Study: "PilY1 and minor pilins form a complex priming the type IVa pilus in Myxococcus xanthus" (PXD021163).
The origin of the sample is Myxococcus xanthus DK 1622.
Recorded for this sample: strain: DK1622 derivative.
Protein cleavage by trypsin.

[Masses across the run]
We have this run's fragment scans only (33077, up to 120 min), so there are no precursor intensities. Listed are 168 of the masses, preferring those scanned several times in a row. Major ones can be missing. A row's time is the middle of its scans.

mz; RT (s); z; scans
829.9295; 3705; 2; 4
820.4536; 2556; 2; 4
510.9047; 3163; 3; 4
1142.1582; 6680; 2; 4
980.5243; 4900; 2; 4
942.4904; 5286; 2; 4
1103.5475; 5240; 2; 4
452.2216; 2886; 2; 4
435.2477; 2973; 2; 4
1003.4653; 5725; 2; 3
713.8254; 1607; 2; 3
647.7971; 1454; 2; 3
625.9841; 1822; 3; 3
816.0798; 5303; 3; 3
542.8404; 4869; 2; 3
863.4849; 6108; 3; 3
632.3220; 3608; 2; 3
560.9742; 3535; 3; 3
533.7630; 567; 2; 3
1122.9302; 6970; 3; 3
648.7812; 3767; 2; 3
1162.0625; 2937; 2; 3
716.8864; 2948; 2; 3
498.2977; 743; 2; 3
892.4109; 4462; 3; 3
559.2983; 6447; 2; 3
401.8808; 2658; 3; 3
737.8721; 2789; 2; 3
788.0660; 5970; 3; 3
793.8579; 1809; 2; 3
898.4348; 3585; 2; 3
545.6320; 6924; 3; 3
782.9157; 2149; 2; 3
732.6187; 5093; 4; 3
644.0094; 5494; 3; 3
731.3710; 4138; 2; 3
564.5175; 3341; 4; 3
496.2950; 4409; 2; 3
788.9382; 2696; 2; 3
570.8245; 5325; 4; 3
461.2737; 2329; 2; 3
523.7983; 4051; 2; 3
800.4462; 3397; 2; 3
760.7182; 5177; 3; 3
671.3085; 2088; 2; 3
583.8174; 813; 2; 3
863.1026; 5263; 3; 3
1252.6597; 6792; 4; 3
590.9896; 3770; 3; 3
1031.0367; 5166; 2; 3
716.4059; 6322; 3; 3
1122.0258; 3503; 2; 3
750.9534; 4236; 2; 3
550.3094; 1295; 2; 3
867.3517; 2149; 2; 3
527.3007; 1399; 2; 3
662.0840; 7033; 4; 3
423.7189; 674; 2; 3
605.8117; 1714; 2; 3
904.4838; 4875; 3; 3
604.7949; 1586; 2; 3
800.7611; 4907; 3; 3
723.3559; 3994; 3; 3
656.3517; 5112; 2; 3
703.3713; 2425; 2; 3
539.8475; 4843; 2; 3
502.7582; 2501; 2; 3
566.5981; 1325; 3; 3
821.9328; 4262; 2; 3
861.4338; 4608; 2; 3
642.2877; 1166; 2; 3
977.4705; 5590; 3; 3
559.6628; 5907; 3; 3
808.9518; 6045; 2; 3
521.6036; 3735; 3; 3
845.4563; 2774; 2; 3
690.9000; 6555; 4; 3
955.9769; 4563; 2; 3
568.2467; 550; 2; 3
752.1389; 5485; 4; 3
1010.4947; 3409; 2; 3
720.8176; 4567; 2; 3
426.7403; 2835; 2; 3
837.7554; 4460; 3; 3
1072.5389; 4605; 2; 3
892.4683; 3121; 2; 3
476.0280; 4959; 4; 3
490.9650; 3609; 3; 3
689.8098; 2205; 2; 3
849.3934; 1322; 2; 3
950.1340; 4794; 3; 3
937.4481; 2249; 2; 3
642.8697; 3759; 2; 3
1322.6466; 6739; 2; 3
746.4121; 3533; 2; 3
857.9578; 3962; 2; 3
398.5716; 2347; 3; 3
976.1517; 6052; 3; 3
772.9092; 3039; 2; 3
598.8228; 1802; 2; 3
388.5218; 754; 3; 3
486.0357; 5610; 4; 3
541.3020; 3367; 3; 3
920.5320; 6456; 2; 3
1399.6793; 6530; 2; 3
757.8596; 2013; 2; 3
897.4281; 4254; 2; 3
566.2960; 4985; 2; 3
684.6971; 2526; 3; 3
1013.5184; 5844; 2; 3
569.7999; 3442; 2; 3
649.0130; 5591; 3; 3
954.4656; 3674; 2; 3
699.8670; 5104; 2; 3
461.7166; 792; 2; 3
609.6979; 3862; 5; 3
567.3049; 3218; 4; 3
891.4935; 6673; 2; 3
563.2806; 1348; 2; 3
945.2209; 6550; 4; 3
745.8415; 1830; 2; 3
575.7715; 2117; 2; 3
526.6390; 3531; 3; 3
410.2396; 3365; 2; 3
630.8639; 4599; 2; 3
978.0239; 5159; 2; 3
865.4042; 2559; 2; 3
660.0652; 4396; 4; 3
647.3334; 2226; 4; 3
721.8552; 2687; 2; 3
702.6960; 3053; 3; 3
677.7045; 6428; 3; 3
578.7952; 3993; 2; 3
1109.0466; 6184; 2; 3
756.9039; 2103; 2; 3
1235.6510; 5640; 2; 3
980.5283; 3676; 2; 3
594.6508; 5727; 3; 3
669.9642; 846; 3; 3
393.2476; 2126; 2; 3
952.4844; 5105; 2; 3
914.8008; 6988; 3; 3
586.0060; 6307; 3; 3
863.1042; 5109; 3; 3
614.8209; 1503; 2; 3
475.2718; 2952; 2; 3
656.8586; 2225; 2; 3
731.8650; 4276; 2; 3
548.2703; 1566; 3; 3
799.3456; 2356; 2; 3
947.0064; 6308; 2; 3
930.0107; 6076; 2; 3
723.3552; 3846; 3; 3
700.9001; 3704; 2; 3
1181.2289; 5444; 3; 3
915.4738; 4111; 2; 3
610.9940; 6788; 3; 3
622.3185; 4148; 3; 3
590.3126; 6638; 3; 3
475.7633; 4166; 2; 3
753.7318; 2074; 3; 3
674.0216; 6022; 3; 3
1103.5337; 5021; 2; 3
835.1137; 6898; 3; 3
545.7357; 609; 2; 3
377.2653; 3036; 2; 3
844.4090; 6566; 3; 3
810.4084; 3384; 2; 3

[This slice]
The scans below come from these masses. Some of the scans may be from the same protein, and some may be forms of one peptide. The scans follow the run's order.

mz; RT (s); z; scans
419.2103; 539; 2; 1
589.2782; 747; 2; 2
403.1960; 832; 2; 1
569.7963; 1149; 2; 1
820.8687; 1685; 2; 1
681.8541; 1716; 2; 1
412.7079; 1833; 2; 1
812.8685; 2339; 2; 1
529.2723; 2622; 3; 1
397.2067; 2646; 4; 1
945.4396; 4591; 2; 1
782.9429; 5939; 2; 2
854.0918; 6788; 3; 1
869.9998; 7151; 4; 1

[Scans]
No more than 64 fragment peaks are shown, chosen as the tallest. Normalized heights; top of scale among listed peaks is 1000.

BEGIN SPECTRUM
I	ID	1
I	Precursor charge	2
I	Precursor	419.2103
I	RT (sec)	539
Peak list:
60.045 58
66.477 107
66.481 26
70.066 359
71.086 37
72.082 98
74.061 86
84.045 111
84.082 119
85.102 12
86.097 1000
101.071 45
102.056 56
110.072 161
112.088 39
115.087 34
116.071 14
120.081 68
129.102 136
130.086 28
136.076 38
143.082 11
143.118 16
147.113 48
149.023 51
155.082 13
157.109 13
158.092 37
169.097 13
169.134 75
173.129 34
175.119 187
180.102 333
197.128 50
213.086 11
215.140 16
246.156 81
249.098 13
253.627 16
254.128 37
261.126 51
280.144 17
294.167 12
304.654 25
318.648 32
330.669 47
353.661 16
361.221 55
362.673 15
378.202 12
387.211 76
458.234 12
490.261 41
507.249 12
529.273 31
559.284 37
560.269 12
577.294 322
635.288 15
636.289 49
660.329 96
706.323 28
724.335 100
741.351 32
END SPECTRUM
Fragment assignments: 175.119 = y1, 361.221 = y3, 490.261 = y4, 577.294 = y5, 724.335 = y6, 362.673 = y6++, 261.126 = b2, 157.109 = y1-H2O, 158.092 = y1-NH3, 559.284 = y5-H2O, 560.269 = y5-NH3, 280.144 = y5-H2O++, 660.329 = y6-CH4SO, 706.323 = y6-H2O, 330.669 = y6-CH4SO++, 353.661 = y6-H2O++, 197.128 = b2-CH4SO, 387.211 = parent-CH4SO++, 60.045 = imm. S, 72.082 = imm. V, 84.045 = imm. E-H2O, 86.097 = imm. L/I, 102.056 = imm. E, 112.088 = imm. R-NH3
Hits:
  LM[Oxidation]SESVR [very strong, 99%]

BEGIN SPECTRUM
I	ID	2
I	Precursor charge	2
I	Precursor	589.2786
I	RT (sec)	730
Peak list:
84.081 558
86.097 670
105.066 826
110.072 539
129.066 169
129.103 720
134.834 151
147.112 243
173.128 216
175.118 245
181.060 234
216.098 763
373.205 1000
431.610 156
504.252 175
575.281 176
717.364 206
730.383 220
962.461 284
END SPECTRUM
Fragment assignments: 147.112 = y1, 373.205 = y3, 504.252 = y4, 575.281 = y5, 717.364 = y7, 962.461 = y10, 216.098 = b2, 129.103 = y1-H2O, 84.081 = imm. K-NH3
Hits:
  SQGTSAAAMPEK [very strong, 99%]

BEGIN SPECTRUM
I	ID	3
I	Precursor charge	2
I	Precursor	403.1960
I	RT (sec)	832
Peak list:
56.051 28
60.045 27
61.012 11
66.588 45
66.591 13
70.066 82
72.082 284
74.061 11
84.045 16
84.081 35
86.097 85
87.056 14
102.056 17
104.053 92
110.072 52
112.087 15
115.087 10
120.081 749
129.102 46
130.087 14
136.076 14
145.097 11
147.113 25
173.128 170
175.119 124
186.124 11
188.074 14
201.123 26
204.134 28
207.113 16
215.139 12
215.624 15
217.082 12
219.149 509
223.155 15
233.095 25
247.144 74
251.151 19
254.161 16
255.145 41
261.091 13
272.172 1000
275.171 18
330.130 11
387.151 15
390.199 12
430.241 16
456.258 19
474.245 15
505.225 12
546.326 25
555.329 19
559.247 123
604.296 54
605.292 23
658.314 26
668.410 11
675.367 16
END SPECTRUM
Fragment assignments: 175.119 = y1, 272.172 = y2, 559.247 = y5, 658.314 = y6, 247.144 = b2, 254.161 = y2-H2O, 255.145 = y2-NH3, 219.149 = a2, 387.151 = internal VGDD, 70.066 = imm. P, 72.082 = imm. V, 112.087 = imm. R-NH3, 120.081 = imm. F
Hits:
  FVGDDPR [strong, 95%]

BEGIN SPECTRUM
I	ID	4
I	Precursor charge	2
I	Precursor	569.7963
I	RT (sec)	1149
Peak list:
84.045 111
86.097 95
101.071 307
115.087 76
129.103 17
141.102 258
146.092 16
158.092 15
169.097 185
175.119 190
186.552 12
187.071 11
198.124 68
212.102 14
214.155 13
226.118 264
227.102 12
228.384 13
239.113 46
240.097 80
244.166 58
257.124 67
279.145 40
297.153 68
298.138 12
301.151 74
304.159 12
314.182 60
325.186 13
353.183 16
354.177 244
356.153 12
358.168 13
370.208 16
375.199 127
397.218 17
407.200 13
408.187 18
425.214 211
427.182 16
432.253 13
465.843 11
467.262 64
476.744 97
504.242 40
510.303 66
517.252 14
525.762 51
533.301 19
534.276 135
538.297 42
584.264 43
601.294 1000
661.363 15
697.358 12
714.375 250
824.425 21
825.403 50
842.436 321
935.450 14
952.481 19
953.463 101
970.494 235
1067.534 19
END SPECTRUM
Fragment assignments: 175.119 = y1, 304.159 = y2, 375.199 = y3, 504.242 = y4, 601.294 = y5, 301.151 = y5++, 714.375 = y6, 842.436 = y7, 970.494 = y8, 1067.534 = y9, 534.276 = y9++, 169.097 = b2, 297.153 = b3, 425.214 = b4, 538.297 = b5, 158.092 = y1-NH3, 358.168 = y3-NH3, 584.264 = y5-NH3, 697.358 = y6-NH3, 824.425 = y7-H2O, 825.403 = y7-NH3, 952.481 = y8-H2O, 953.463 = y8-NH3, 476.744 = y8-H2O++, 525.762 = y9-NH3++, 279.145 = b3-H2O, 407.200 = b4-H2O, 408.187 = b4-NH3, 141.102 = a2, 397.218 = a4, 510.303 = a5, 198.124 = internal PQ-CO, 226.118 = internal PQ, 227.102 = internal PE, 257.124 = internal QQ, 298.138 = internal PEA, 354.177 = internal PQQ, 370.208 = internal QQI, 427.182 = internal PEAE, 467.262 = internal PQQI, 84.045 = imm. E-H2O, 86.097 = imm. L/I, 101.071 = imm. Q
Hits:
  APQQIPEAER [very strong, 99%]

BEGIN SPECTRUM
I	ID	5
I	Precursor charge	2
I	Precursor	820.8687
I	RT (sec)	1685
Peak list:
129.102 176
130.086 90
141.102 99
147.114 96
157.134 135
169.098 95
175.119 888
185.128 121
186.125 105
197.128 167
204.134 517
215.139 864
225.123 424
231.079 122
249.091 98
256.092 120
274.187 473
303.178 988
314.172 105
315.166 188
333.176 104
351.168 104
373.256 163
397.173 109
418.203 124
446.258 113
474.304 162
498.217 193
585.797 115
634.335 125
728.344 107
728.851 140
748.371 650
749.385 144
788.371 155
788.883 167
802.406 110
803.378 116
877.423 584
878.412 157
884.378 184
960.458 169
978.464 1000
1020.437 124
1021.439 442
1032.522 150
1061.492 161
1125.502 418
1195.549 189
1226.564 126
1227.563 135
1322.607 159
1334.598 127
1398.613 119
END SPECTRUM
Fragment assignments: 175.119 = y1, 274.187 = y2, 373.256 = y3, 474.304 = y4, 634.335 = y5, 748.371 = y6, 877.423 = y7, 978.464 = y8, 1125.502 = y9, 1226.564 = y10, 1398.613 = y12, 960.458 = y8-H2O, 1334.598 = y12-CH4SO, 225.123 = b2-H2O, 397.173 = b4-H2O, 498.217 = b5-H2O, 215.139 = a2, 231.079 = internal TM[Oxidation]-H2O, 249.091 = internal TM[Oxidation], 1227.563 = y10 iso1
Hits:
  ELGDTM[Oxidation]TENC[Carbamidomethyl]TVVR [very strong, 99%]
Looks chimeric with: AIEASHGATEVEIEGK, 2+, precursor 820.91. Ions: 147.114 = y1, 185.128 = b2, 204.134 = y2, 314.172 = b3, 333.176 = y3, 446.258 = y4, 1032.522 = y10

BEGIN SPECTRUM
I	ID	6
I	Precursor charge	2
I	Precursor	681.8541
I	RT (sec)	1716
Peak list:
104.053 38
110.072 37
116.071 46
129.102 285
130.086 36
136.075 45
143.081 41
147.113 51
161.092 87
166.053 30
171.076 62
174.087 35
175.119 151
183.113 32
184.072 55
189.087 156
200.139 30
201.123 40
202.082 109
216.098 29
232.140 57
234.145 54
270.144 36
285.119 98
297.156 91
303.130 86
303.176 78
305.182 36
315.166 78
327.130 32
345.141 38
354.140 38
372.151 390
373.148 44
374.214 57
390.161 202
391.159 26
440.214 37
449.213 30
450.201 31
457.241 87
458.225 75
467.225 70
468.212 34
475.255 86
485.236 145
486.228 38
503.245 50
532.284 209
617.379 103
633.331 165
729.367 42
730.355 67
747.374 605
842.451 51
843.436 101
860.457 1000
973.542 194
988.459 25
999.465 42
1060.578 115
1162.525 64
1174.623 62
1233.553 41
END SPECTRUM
Fragment assignments: 175.119 = y1, 232.140 = y2, 303.176 = y3, 374.214 = y4, 532.284 = y6, 633.331 = y7, 747.374 = y8, 860.457 = y9, 973.542 = y10, 1060.578 = y11, 1174.623 = y12, 189.087 = b2, 303.130 = b3, 390.161 = b4, 503.245 = b5, 729.367 = y8-H2O, 842.451 = y9-H2O, 843.436 = y9-NH3, 171.076 = b2-H2O, 285.119 = b3-H2O, 372.151 = b4-H2O, 485.236 = b5-H2O, 161.092 = a2, 143.081 = internal AA, 174.087 = internal NS-CO, 183.113 = internal SI-H2O, 184.072 = internal NS-H2O, 201.123 = internal SI, 202.082 = internal NS, 216.098 = internal TN, 297.156 = internal NSI-H2O, 315.166 = internal NSI
Hits:
  STNSIINTGTAAGR [very strong, 99%]

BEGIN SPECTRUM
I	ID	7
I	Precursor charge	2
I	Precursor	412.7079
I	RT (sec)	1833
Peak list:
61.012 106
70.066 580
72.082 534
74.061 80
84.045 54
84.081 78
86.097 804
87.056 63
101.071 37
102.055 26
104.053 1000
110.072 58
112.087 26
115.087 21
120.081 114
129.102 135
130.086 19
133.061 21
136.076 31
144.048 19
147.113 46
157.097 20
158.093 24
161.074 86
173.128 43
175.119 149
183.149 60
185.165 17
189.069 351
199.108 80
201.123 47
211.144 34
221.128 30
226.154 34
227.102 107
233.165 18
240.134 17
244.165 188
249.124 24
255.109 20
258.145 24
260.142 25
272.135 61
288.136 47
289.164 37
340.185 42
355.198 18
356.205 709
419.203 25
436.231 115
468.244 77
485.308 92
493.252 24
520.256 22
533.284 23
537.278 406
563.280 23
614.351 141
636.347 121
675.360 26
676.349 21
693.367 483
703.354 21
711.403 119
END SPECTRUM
Fragment assignments: 175.119 = y1, 289.164 = y2, 436.231 = y3, 537.278 = y4, 636.347 = y5, 693.367 = y6, 189.069 = b2, 288.136 = b3, 158.093 = y1-NH3, 272.135 = y2-NH3, 419.203 = y3-NH3, 520.256 = y4-NH3, 675.360 = y6-H2O, 161.074 = a2, 260.142 = a3, 129.102 = internal GV-CO, 157.097 = internal GV, 173.128 = internal VT-CO, 201.123 = internal VT, 221.128 = internal TF-CO, 240.134 = internal GVT-H2O, 249.124 = internal TF, 258.145 = internal GVT, 72.082 = imm. V, 74.061 = imm. T, 87.056 = imm. N, 104.053 = imm. M, 112.087 = imm. R-NH3, 120.081 = imm. F
Hits:
  MGVTFNR [very strong, 99%]
Looks chimeric with: LPELQPK, 2+, precursor 412.75. Ions: 147.113 = y1, 211.144 = b2, 244.165 = y2, 340.185 = b3, 485.308 = y4, 614.351 = y5, 711.403 = y6

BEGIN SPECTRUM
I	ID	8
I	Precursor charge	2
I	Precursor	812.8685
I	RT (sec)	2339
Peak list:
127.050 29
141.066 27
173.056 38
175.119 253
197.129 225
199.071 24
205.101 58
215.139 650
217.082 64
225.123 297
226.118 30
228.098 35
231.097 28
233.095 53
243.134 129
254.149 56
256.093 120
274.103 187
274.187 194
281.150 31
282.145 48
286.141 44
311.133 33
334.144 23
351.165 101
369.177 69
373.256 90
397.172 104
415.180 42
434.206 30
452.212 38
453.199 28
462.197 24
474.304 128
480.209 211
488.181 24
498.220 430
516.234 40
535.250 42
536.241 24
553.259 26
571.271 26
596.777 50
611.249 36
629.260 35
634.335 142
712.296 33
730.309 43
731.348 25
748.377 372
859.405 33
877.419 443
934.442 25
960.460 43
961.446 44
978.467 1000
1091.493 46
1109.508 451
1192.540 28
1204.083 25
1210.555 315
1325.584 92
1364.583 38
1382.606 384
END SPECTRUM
Against scan 5, the neutral mass is about 16.00 Da lighter. Shared peaks include that scan's y1, y2, y3, y4, y5, y6, y7 and y8. Moved by the same mass: that scan's y9 to 1109.508, y10 to 1210.555, y12 to 1382.606.
Fragment assignments: 175.119 = y1, 274.187 = y2, 373.256 = y3, 474.304 = y4, 634.335 = y5, 748.377 = y6, 877.419 = y7, 978.467 = y8, 1109.508 = y9, 1210.555 = y10, 1325.584 = y11, 1382.606 = y12, 243.134 = b2, 415.180 = b4, 516.234 = b5, 731.348 = y6-NH3, 859.405 = y7-H2O, 960.460 = y8-H2O, 961.446 = y8-NH3, 1091.493 = y9-H2O, 1192.540 = y10-H2O, 596.777 = y10-H2O++, 1364.583 = y12-H2O, 225.123 = b2-H2O, 282.145 = b3-H2O, 397.172 = b4-H2O, 498.220 = b5-H2O, 629.260 = b6-H2O, 730.309 = b7-H2O, 215.139 = a2, 173.056 = internal GD, 199.071 = internal DT-H2O, 205.101 = internal TM-CO, 217.082 = internal DT, 231.097 = internal TE, 233.095 = internal TM, 256.093 = internal GDT-H2O, 274.103 = internal GDT, 286.141 = internal LGD, 334.144 = internal TMT
Hits:
  ELGDTMTENC[Carbamidomethyl]TVVR [very strong, 99%]

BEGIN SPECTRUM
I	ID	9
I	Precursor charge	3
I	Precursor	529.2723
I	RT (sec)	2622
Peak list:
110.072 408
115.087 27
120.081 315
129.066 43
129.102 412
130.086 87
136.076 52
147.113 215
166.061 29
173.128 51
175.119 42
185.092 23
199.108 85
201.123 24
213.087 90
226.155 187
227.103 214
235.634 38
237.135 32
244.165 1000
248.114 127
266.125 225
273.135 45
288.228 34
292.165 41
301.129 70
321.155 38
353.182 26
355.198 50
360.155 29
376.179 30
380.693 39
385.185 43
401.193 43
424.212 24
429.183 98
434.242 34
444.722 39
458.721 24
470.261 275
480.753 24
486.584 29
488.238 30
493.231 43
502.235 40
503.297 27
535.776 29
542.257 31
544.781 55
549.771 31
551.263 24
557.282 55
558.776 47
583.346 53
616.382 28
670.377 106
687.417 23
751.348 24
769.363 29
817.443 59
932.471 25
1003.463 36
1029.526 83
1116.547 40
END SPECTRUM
Fragment assignments: 147.113 = y1, 244.165 = y2, 470.261 = y4, 235.634 = y4++, 583.346 = y5, 670.377 = y6, 817.443 = y7, 932.471 = y8, 1029.526 = y9, 486.584 = y12+++, 129.066 = b2, 266.125 = b3, 429.183 = b4, 557.282 = b5, 769.363 = b7, 385.185 = b7++, 458.721 = b8++, 1003.463 = b9, 502.235 = b9++, 1116.547 = b10, 558.776 = b10++, 129.102 = y1-H2O, 130.086 = y1-NH3, 226.155 = y2-H2O, 355.198 = y3-H2O, 248.114 = b3-H2O, 751.348 = b7-H2O, 376.179 = b7-H2O++, 493.231 = b9-H2O++, 549.771 = b10-H2O++, 401.193 = a4, 173.128 = internal SL-CO, 185.092 = internal PD-CO, 199.108 = internal PE-CO, 201.123 = internal SL, 213.087 = internal PD, 227.103 = internal PE, 273.135 = internal HY-CO, 292.165 = internal YK, 301.129 = internal HY, 360.155 = internal PDF, 110.072 = imm. H, 120.081 = imm. F, 136.076 = imm. Y
Hits:
  GAHYKPDFSLPEPK [very strong, 99%]

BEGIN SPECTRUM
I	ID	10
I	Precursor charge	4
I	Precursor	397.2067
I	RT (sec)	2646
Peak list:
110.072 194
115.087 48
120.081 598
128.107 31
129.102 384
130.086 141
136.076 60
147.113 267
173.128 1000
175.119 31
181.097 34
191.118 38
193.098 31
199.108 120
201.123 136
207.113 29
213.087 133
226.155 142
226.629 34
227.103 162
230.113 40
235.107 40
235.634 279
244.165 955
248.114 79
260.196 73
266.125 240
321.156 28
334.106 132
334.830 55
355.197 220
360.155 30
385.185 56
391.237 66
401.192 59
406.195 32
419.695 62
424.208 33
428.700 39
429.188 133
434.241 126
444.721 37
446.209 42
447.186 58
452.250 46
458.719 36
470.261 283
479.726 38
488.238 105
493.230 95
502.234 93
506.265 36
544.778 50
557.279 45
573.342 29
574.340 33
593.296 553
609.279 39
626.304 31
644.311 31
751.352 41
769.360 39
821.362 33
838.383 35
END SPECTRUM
Same neutral mass as scan 9, at another charge and at about the same time. Recurring here: scan 9's b7, b7++, b8++, b9++, y1, y2, y4 and y4++.
Fragment assignments: 147.113 = y1, 244.165 = y2, 470.261 = y4, 235.634 = y4++, 266.125 = b3, 429.188 = b4, 557.279 = b5, 769.360 = b7, 385.185 = b7++, 458.719 = b8++, 502.234 = b9++, 129.102 = y1-H2O, 130.086 = y1-NH3, 226.155 = y2-H2O, 355.197 = y3-H2O, 452.250 = y4-H2O, 226.629 = y4-H2O++, 506.265 = y9-H2O++, 248.114 = b3-H2O, 751.352 = b7-H2O, 493.230 = b9-H2O++, 401.192 = a4, 173.128 = internal SL-CO, 199.108 = internal PE-CO, 201.123 = internal SL, 207.113 = internal FS-CO, 213.087 = internal PD, 227.103 = internal PE, 235.107 = internal FS, 360.155 = internal PDF, 447.186 = internal PDFS, 110.072 = imm. H, 120.081 = imm. F, 136.076 = imm. Y
Hits:
  GAHYKPDFSLPEPK [very strong, 99%]

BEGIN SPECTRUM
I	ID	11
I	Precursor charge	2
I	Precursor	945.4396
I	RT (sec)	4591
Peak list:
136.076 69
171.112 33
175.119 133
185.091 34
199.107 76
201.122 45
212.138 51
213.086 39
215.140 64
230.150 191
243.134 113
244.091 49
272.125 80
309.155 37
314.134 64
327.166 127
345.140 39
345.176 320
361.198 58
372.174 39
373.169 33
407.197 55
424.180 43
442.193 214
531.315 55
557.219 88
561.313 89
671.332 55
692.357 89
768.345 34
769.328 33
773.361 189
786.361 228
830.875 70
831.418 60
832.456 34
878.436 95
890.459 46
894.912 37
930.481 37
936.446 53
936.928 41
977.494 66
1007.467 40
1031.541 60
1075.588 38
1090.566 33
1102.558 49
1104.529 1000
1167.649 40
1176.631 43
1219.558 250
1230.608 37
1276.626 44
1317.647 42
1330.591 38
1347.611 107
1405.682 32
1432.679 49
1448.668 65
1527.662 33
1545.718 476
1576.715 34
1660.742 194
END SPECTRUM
Fragment assignments: 175.119 = y1, 361.198 = y2, 561.313 = y4, 692.357 = y5, 878.436 = y6, 1007.467 = y7, 1104.529 = y8, 1219.558 = y9, 1347.611 = y10, 1448.668 = y11, 1545.718 = y12, 773.361 = y12++, 1660.742 = y13, 830.875 = y13++, 894.912 = y14++, 230.150 = b2, 345.176 = b3, 671.332 = b6, 786.361 = b7, 1330.591 = y10-NH3, 212.138 = b2-H2O, 327.166 = b3-H2O, 768.345 = b7-H2O, 769.328 = b7-NH3, 936.446 = parent-H2O++, 936.928 = parent-NH3++, 171.112 = internal PT-CO, 185.091 = internal DP-CO, 199.107 = internal PT, 201.122 = internal SL, 213.086 = internal DP, 244.091 = internal QD, 314.134 = internal DPT, 345.140 = internal TQD, 442.193 = internal DPTQ
Hits:
  TKDPTQDPEWMSLWR [strong, 90%]

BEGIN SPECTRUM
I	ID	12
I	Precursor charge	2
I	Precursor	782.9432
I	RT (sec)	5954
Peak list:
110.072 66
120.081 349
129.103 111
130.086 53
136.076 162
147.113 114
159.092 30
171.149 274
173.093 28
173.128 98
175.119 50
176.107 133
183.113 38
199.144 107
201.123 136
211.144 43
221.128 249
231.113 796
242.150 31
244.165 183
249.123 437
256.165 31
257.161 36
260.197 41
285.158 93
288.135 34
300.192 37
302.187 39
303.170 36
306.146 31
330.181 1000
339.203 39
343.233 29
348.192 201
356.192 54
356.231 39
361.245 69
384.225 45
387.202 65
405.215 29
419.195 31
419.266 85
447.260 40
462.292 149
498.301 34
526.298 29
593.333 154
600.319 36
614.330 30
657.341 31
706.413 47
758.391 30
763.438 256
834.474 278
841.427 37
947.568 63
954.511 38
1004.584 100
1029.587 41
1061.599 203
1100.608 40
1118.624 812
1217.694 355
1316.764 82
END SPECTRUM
Fragment assignments: 147.113 = y1, 260.197 = y2, 361.245 = y3, 462.292 = y4, 593.333 = y5, 706.413 = y6, 763.438 = y7, 834.474 = y8, 947.568 = y9, 1004.584 = y10, 1061.599 = y11, 1118.624 = y12, 1217.694 = y13, 1316.764 = y14, 249.123 = b2, 348.192 = b3, 447.260 = b4, 129.103 = y1-H2O, 130.086 = y1-NH3, 343.233 = y3-H2O, 1100.608 = y12-H2O, 231.113 = b2-H2O, 330.181 = b3-H2O, 600.319 = b7-H2O, 221.128 = a2, 419.266 = a4, 171.149 = internal VV-CO, 173.128 = internal TV-CO, 183.113 = internal TV-H2O, 199.144 = internal VV, 201.123 = internal TV, 242.150 = internal GLA, 256.165 = internal VVG, 285.158 = internal GGGL, 300.192 = internal TVV, 120.081 = imm. F
Hits:
  FTVVGGGLAGLMTTIK [very strong, 99%]

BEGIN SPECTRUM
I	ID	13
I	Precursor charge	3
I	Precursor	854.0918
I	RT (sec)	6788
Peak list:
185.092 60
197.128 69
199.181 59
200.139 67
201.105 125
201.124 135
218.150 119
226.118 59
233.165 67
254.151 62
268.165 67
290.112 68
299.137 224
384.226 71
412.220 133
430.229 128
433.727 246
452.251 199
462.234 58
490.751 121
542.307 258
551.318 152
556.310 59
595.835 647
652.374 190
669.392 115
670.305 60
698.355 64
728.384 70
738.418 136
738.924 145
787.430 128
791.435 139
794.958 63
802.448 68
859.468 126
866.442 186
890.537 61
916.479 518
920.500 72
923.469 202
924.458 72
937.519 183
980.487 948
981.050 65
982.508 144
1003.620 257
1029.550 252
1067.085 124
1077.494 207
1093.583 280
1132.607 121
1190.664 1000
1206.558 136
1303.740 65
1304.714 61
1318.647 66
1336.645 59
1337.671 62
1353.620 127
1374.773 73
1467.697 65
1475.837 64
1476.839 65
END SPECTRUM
Fragment assignments: 218.150 = y2, 452.251 = y4, 551.318 = y5, 698.355 = y6, 866.442 = y8, 433.727 = y8++, 923.469 = y9, 462.234 = y9++, 980.487 = y10, 490.751 = y10++, 1093.583 = y11, 556.310 = b6, 669.392 = b7, 1029.550 = b10, 1336.645 = b13, 1467.697 = b14, 200.139 = y2-H2O, 201.124 = y2-NH3, 802.448 = y8-CH4SO, 859.468 = y9-CH4SO, 652.374 = b7-NH3, 738.418 = b8-H2O, 1318.647 = b13-H2O, 226.118 = internal GPA
Hits:
  LGANSLLSC[Carbamidomethyl]IYSGMIGGPAM[Oxidation]VSFAK [very strong, 99%]

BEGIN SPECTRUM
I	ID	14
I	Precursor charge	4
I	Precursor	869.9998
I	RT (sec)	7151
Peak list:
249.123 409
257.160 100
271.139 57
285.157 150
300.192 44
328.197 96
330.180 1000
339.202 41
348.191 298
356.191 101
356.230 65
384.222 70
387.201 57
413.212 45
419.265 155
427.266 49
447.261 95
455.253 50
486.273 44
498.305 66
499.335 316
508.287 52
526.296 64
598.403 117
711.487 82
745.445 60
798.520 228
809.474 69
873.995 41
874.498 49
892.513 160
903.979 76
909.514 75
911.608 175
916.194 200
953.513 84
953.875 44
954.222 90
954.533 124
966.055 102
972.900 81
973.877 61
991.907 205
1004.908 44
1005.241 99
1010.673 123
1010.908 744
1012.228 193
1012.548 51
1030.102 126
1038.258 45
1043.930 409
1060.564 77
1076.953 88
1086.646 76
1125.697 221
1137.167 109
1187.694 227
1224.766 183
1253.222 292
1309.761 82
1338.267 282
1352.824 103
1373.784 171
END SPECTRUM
Compared with scan 12, this peptide measures about 1912.10 Da heavier. The peaks in common include scan 12's b2, b3 and b4.
Fragment assignments: 499.335 = y4, 598.403 = y5, 711.487 = y6, 798.520 = y7, 911.608 = y8, 1010.673 = y9, 1125.697 = y10, 1224.766 = y11, 1352.824 = y12, 745.445 = y13++, 809.474 = y15++, 873.995 = y16++, 909.514 = y17++, 1030.102 = y19++, 1086.646 = y20++, 1137.167 = y21++, 1187.694 = y22++, 1253.222 = y23++, 1309.761 = y24++, 1338.267 = y25++, 892.513 = y25+++, 1373.784 = y26++, 916.194 = y26+++, 972.900 = y28+++, 991.907 = y29+++, 1010.908 = y30+++, 1043.930 = y31+++, 1076.953 = y32+++, 249.123 = b2, 348.191 = b3, 447.261 = b4, 330.180 = b3-H2O, 486.273 = b5-H2O, 954.533 = b11-H2O, 419.265 = a4, 271.139 = internal VGGG, 285.157 = internal GGGL, 300.192 = internal TVV, 874.498 = y16++ iso1
Hits:
  FTVVGGGLAGLMTTIKLAEAGHQVDVLSLVPVKR [very strong, 99%]

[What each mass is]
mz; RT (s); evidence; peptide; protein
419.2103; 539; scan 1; LM[Oxidation]SESVR; sdhA
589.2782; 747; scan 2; SQGTSAAAMPEK; sdhA
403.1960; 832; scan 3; FVGDDPR; sdhA
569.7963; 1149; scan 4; APQQIPEAER; sdhA
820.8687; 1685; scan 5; ELGDTM[Oxidation]TENC[Carbamidomethyl]TVVR; sdhA
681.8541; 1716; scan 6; STNSIINTGTAAGR; sdhA
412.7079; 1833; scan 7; MGVTFNR; sdhA
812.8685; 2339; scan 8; ELGDTMTENC[Carbamidomethyl]TVVR; sdhA
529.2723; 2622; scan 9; GAHYKPDFSLPEPK; sdhA
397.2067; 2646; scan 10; GAHYKPDFSLPEPK; sdhA
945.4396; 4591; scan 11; TKDPTQDPEWMSLWR; sdhA
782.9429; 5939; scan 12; FTVVGGGLAGLMTTIK; sdhA
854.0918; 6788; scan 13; LGANSLLSC[Carbamidomethyl]IYSGMIGGPAM[Oxidation]VSFAK; sdhA
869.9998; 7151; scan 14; FTVVGGGLAGLMTTIKLAEAGHQVDVLSLVPVKR; sdhA

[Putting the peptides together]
- Scans 1, 2, 3, 4, 5, 6, 7, 8, 9, 10, 11, 12, 13 and 14: 12 peptides of succinate dehydrogenase (sdhA, Q1D6J1). These scans cover residues 8-41, 101-107, 208-221, 250-256, 273-282, 349-355, 416-452, 483-496 and 559-587 of its 626 residues.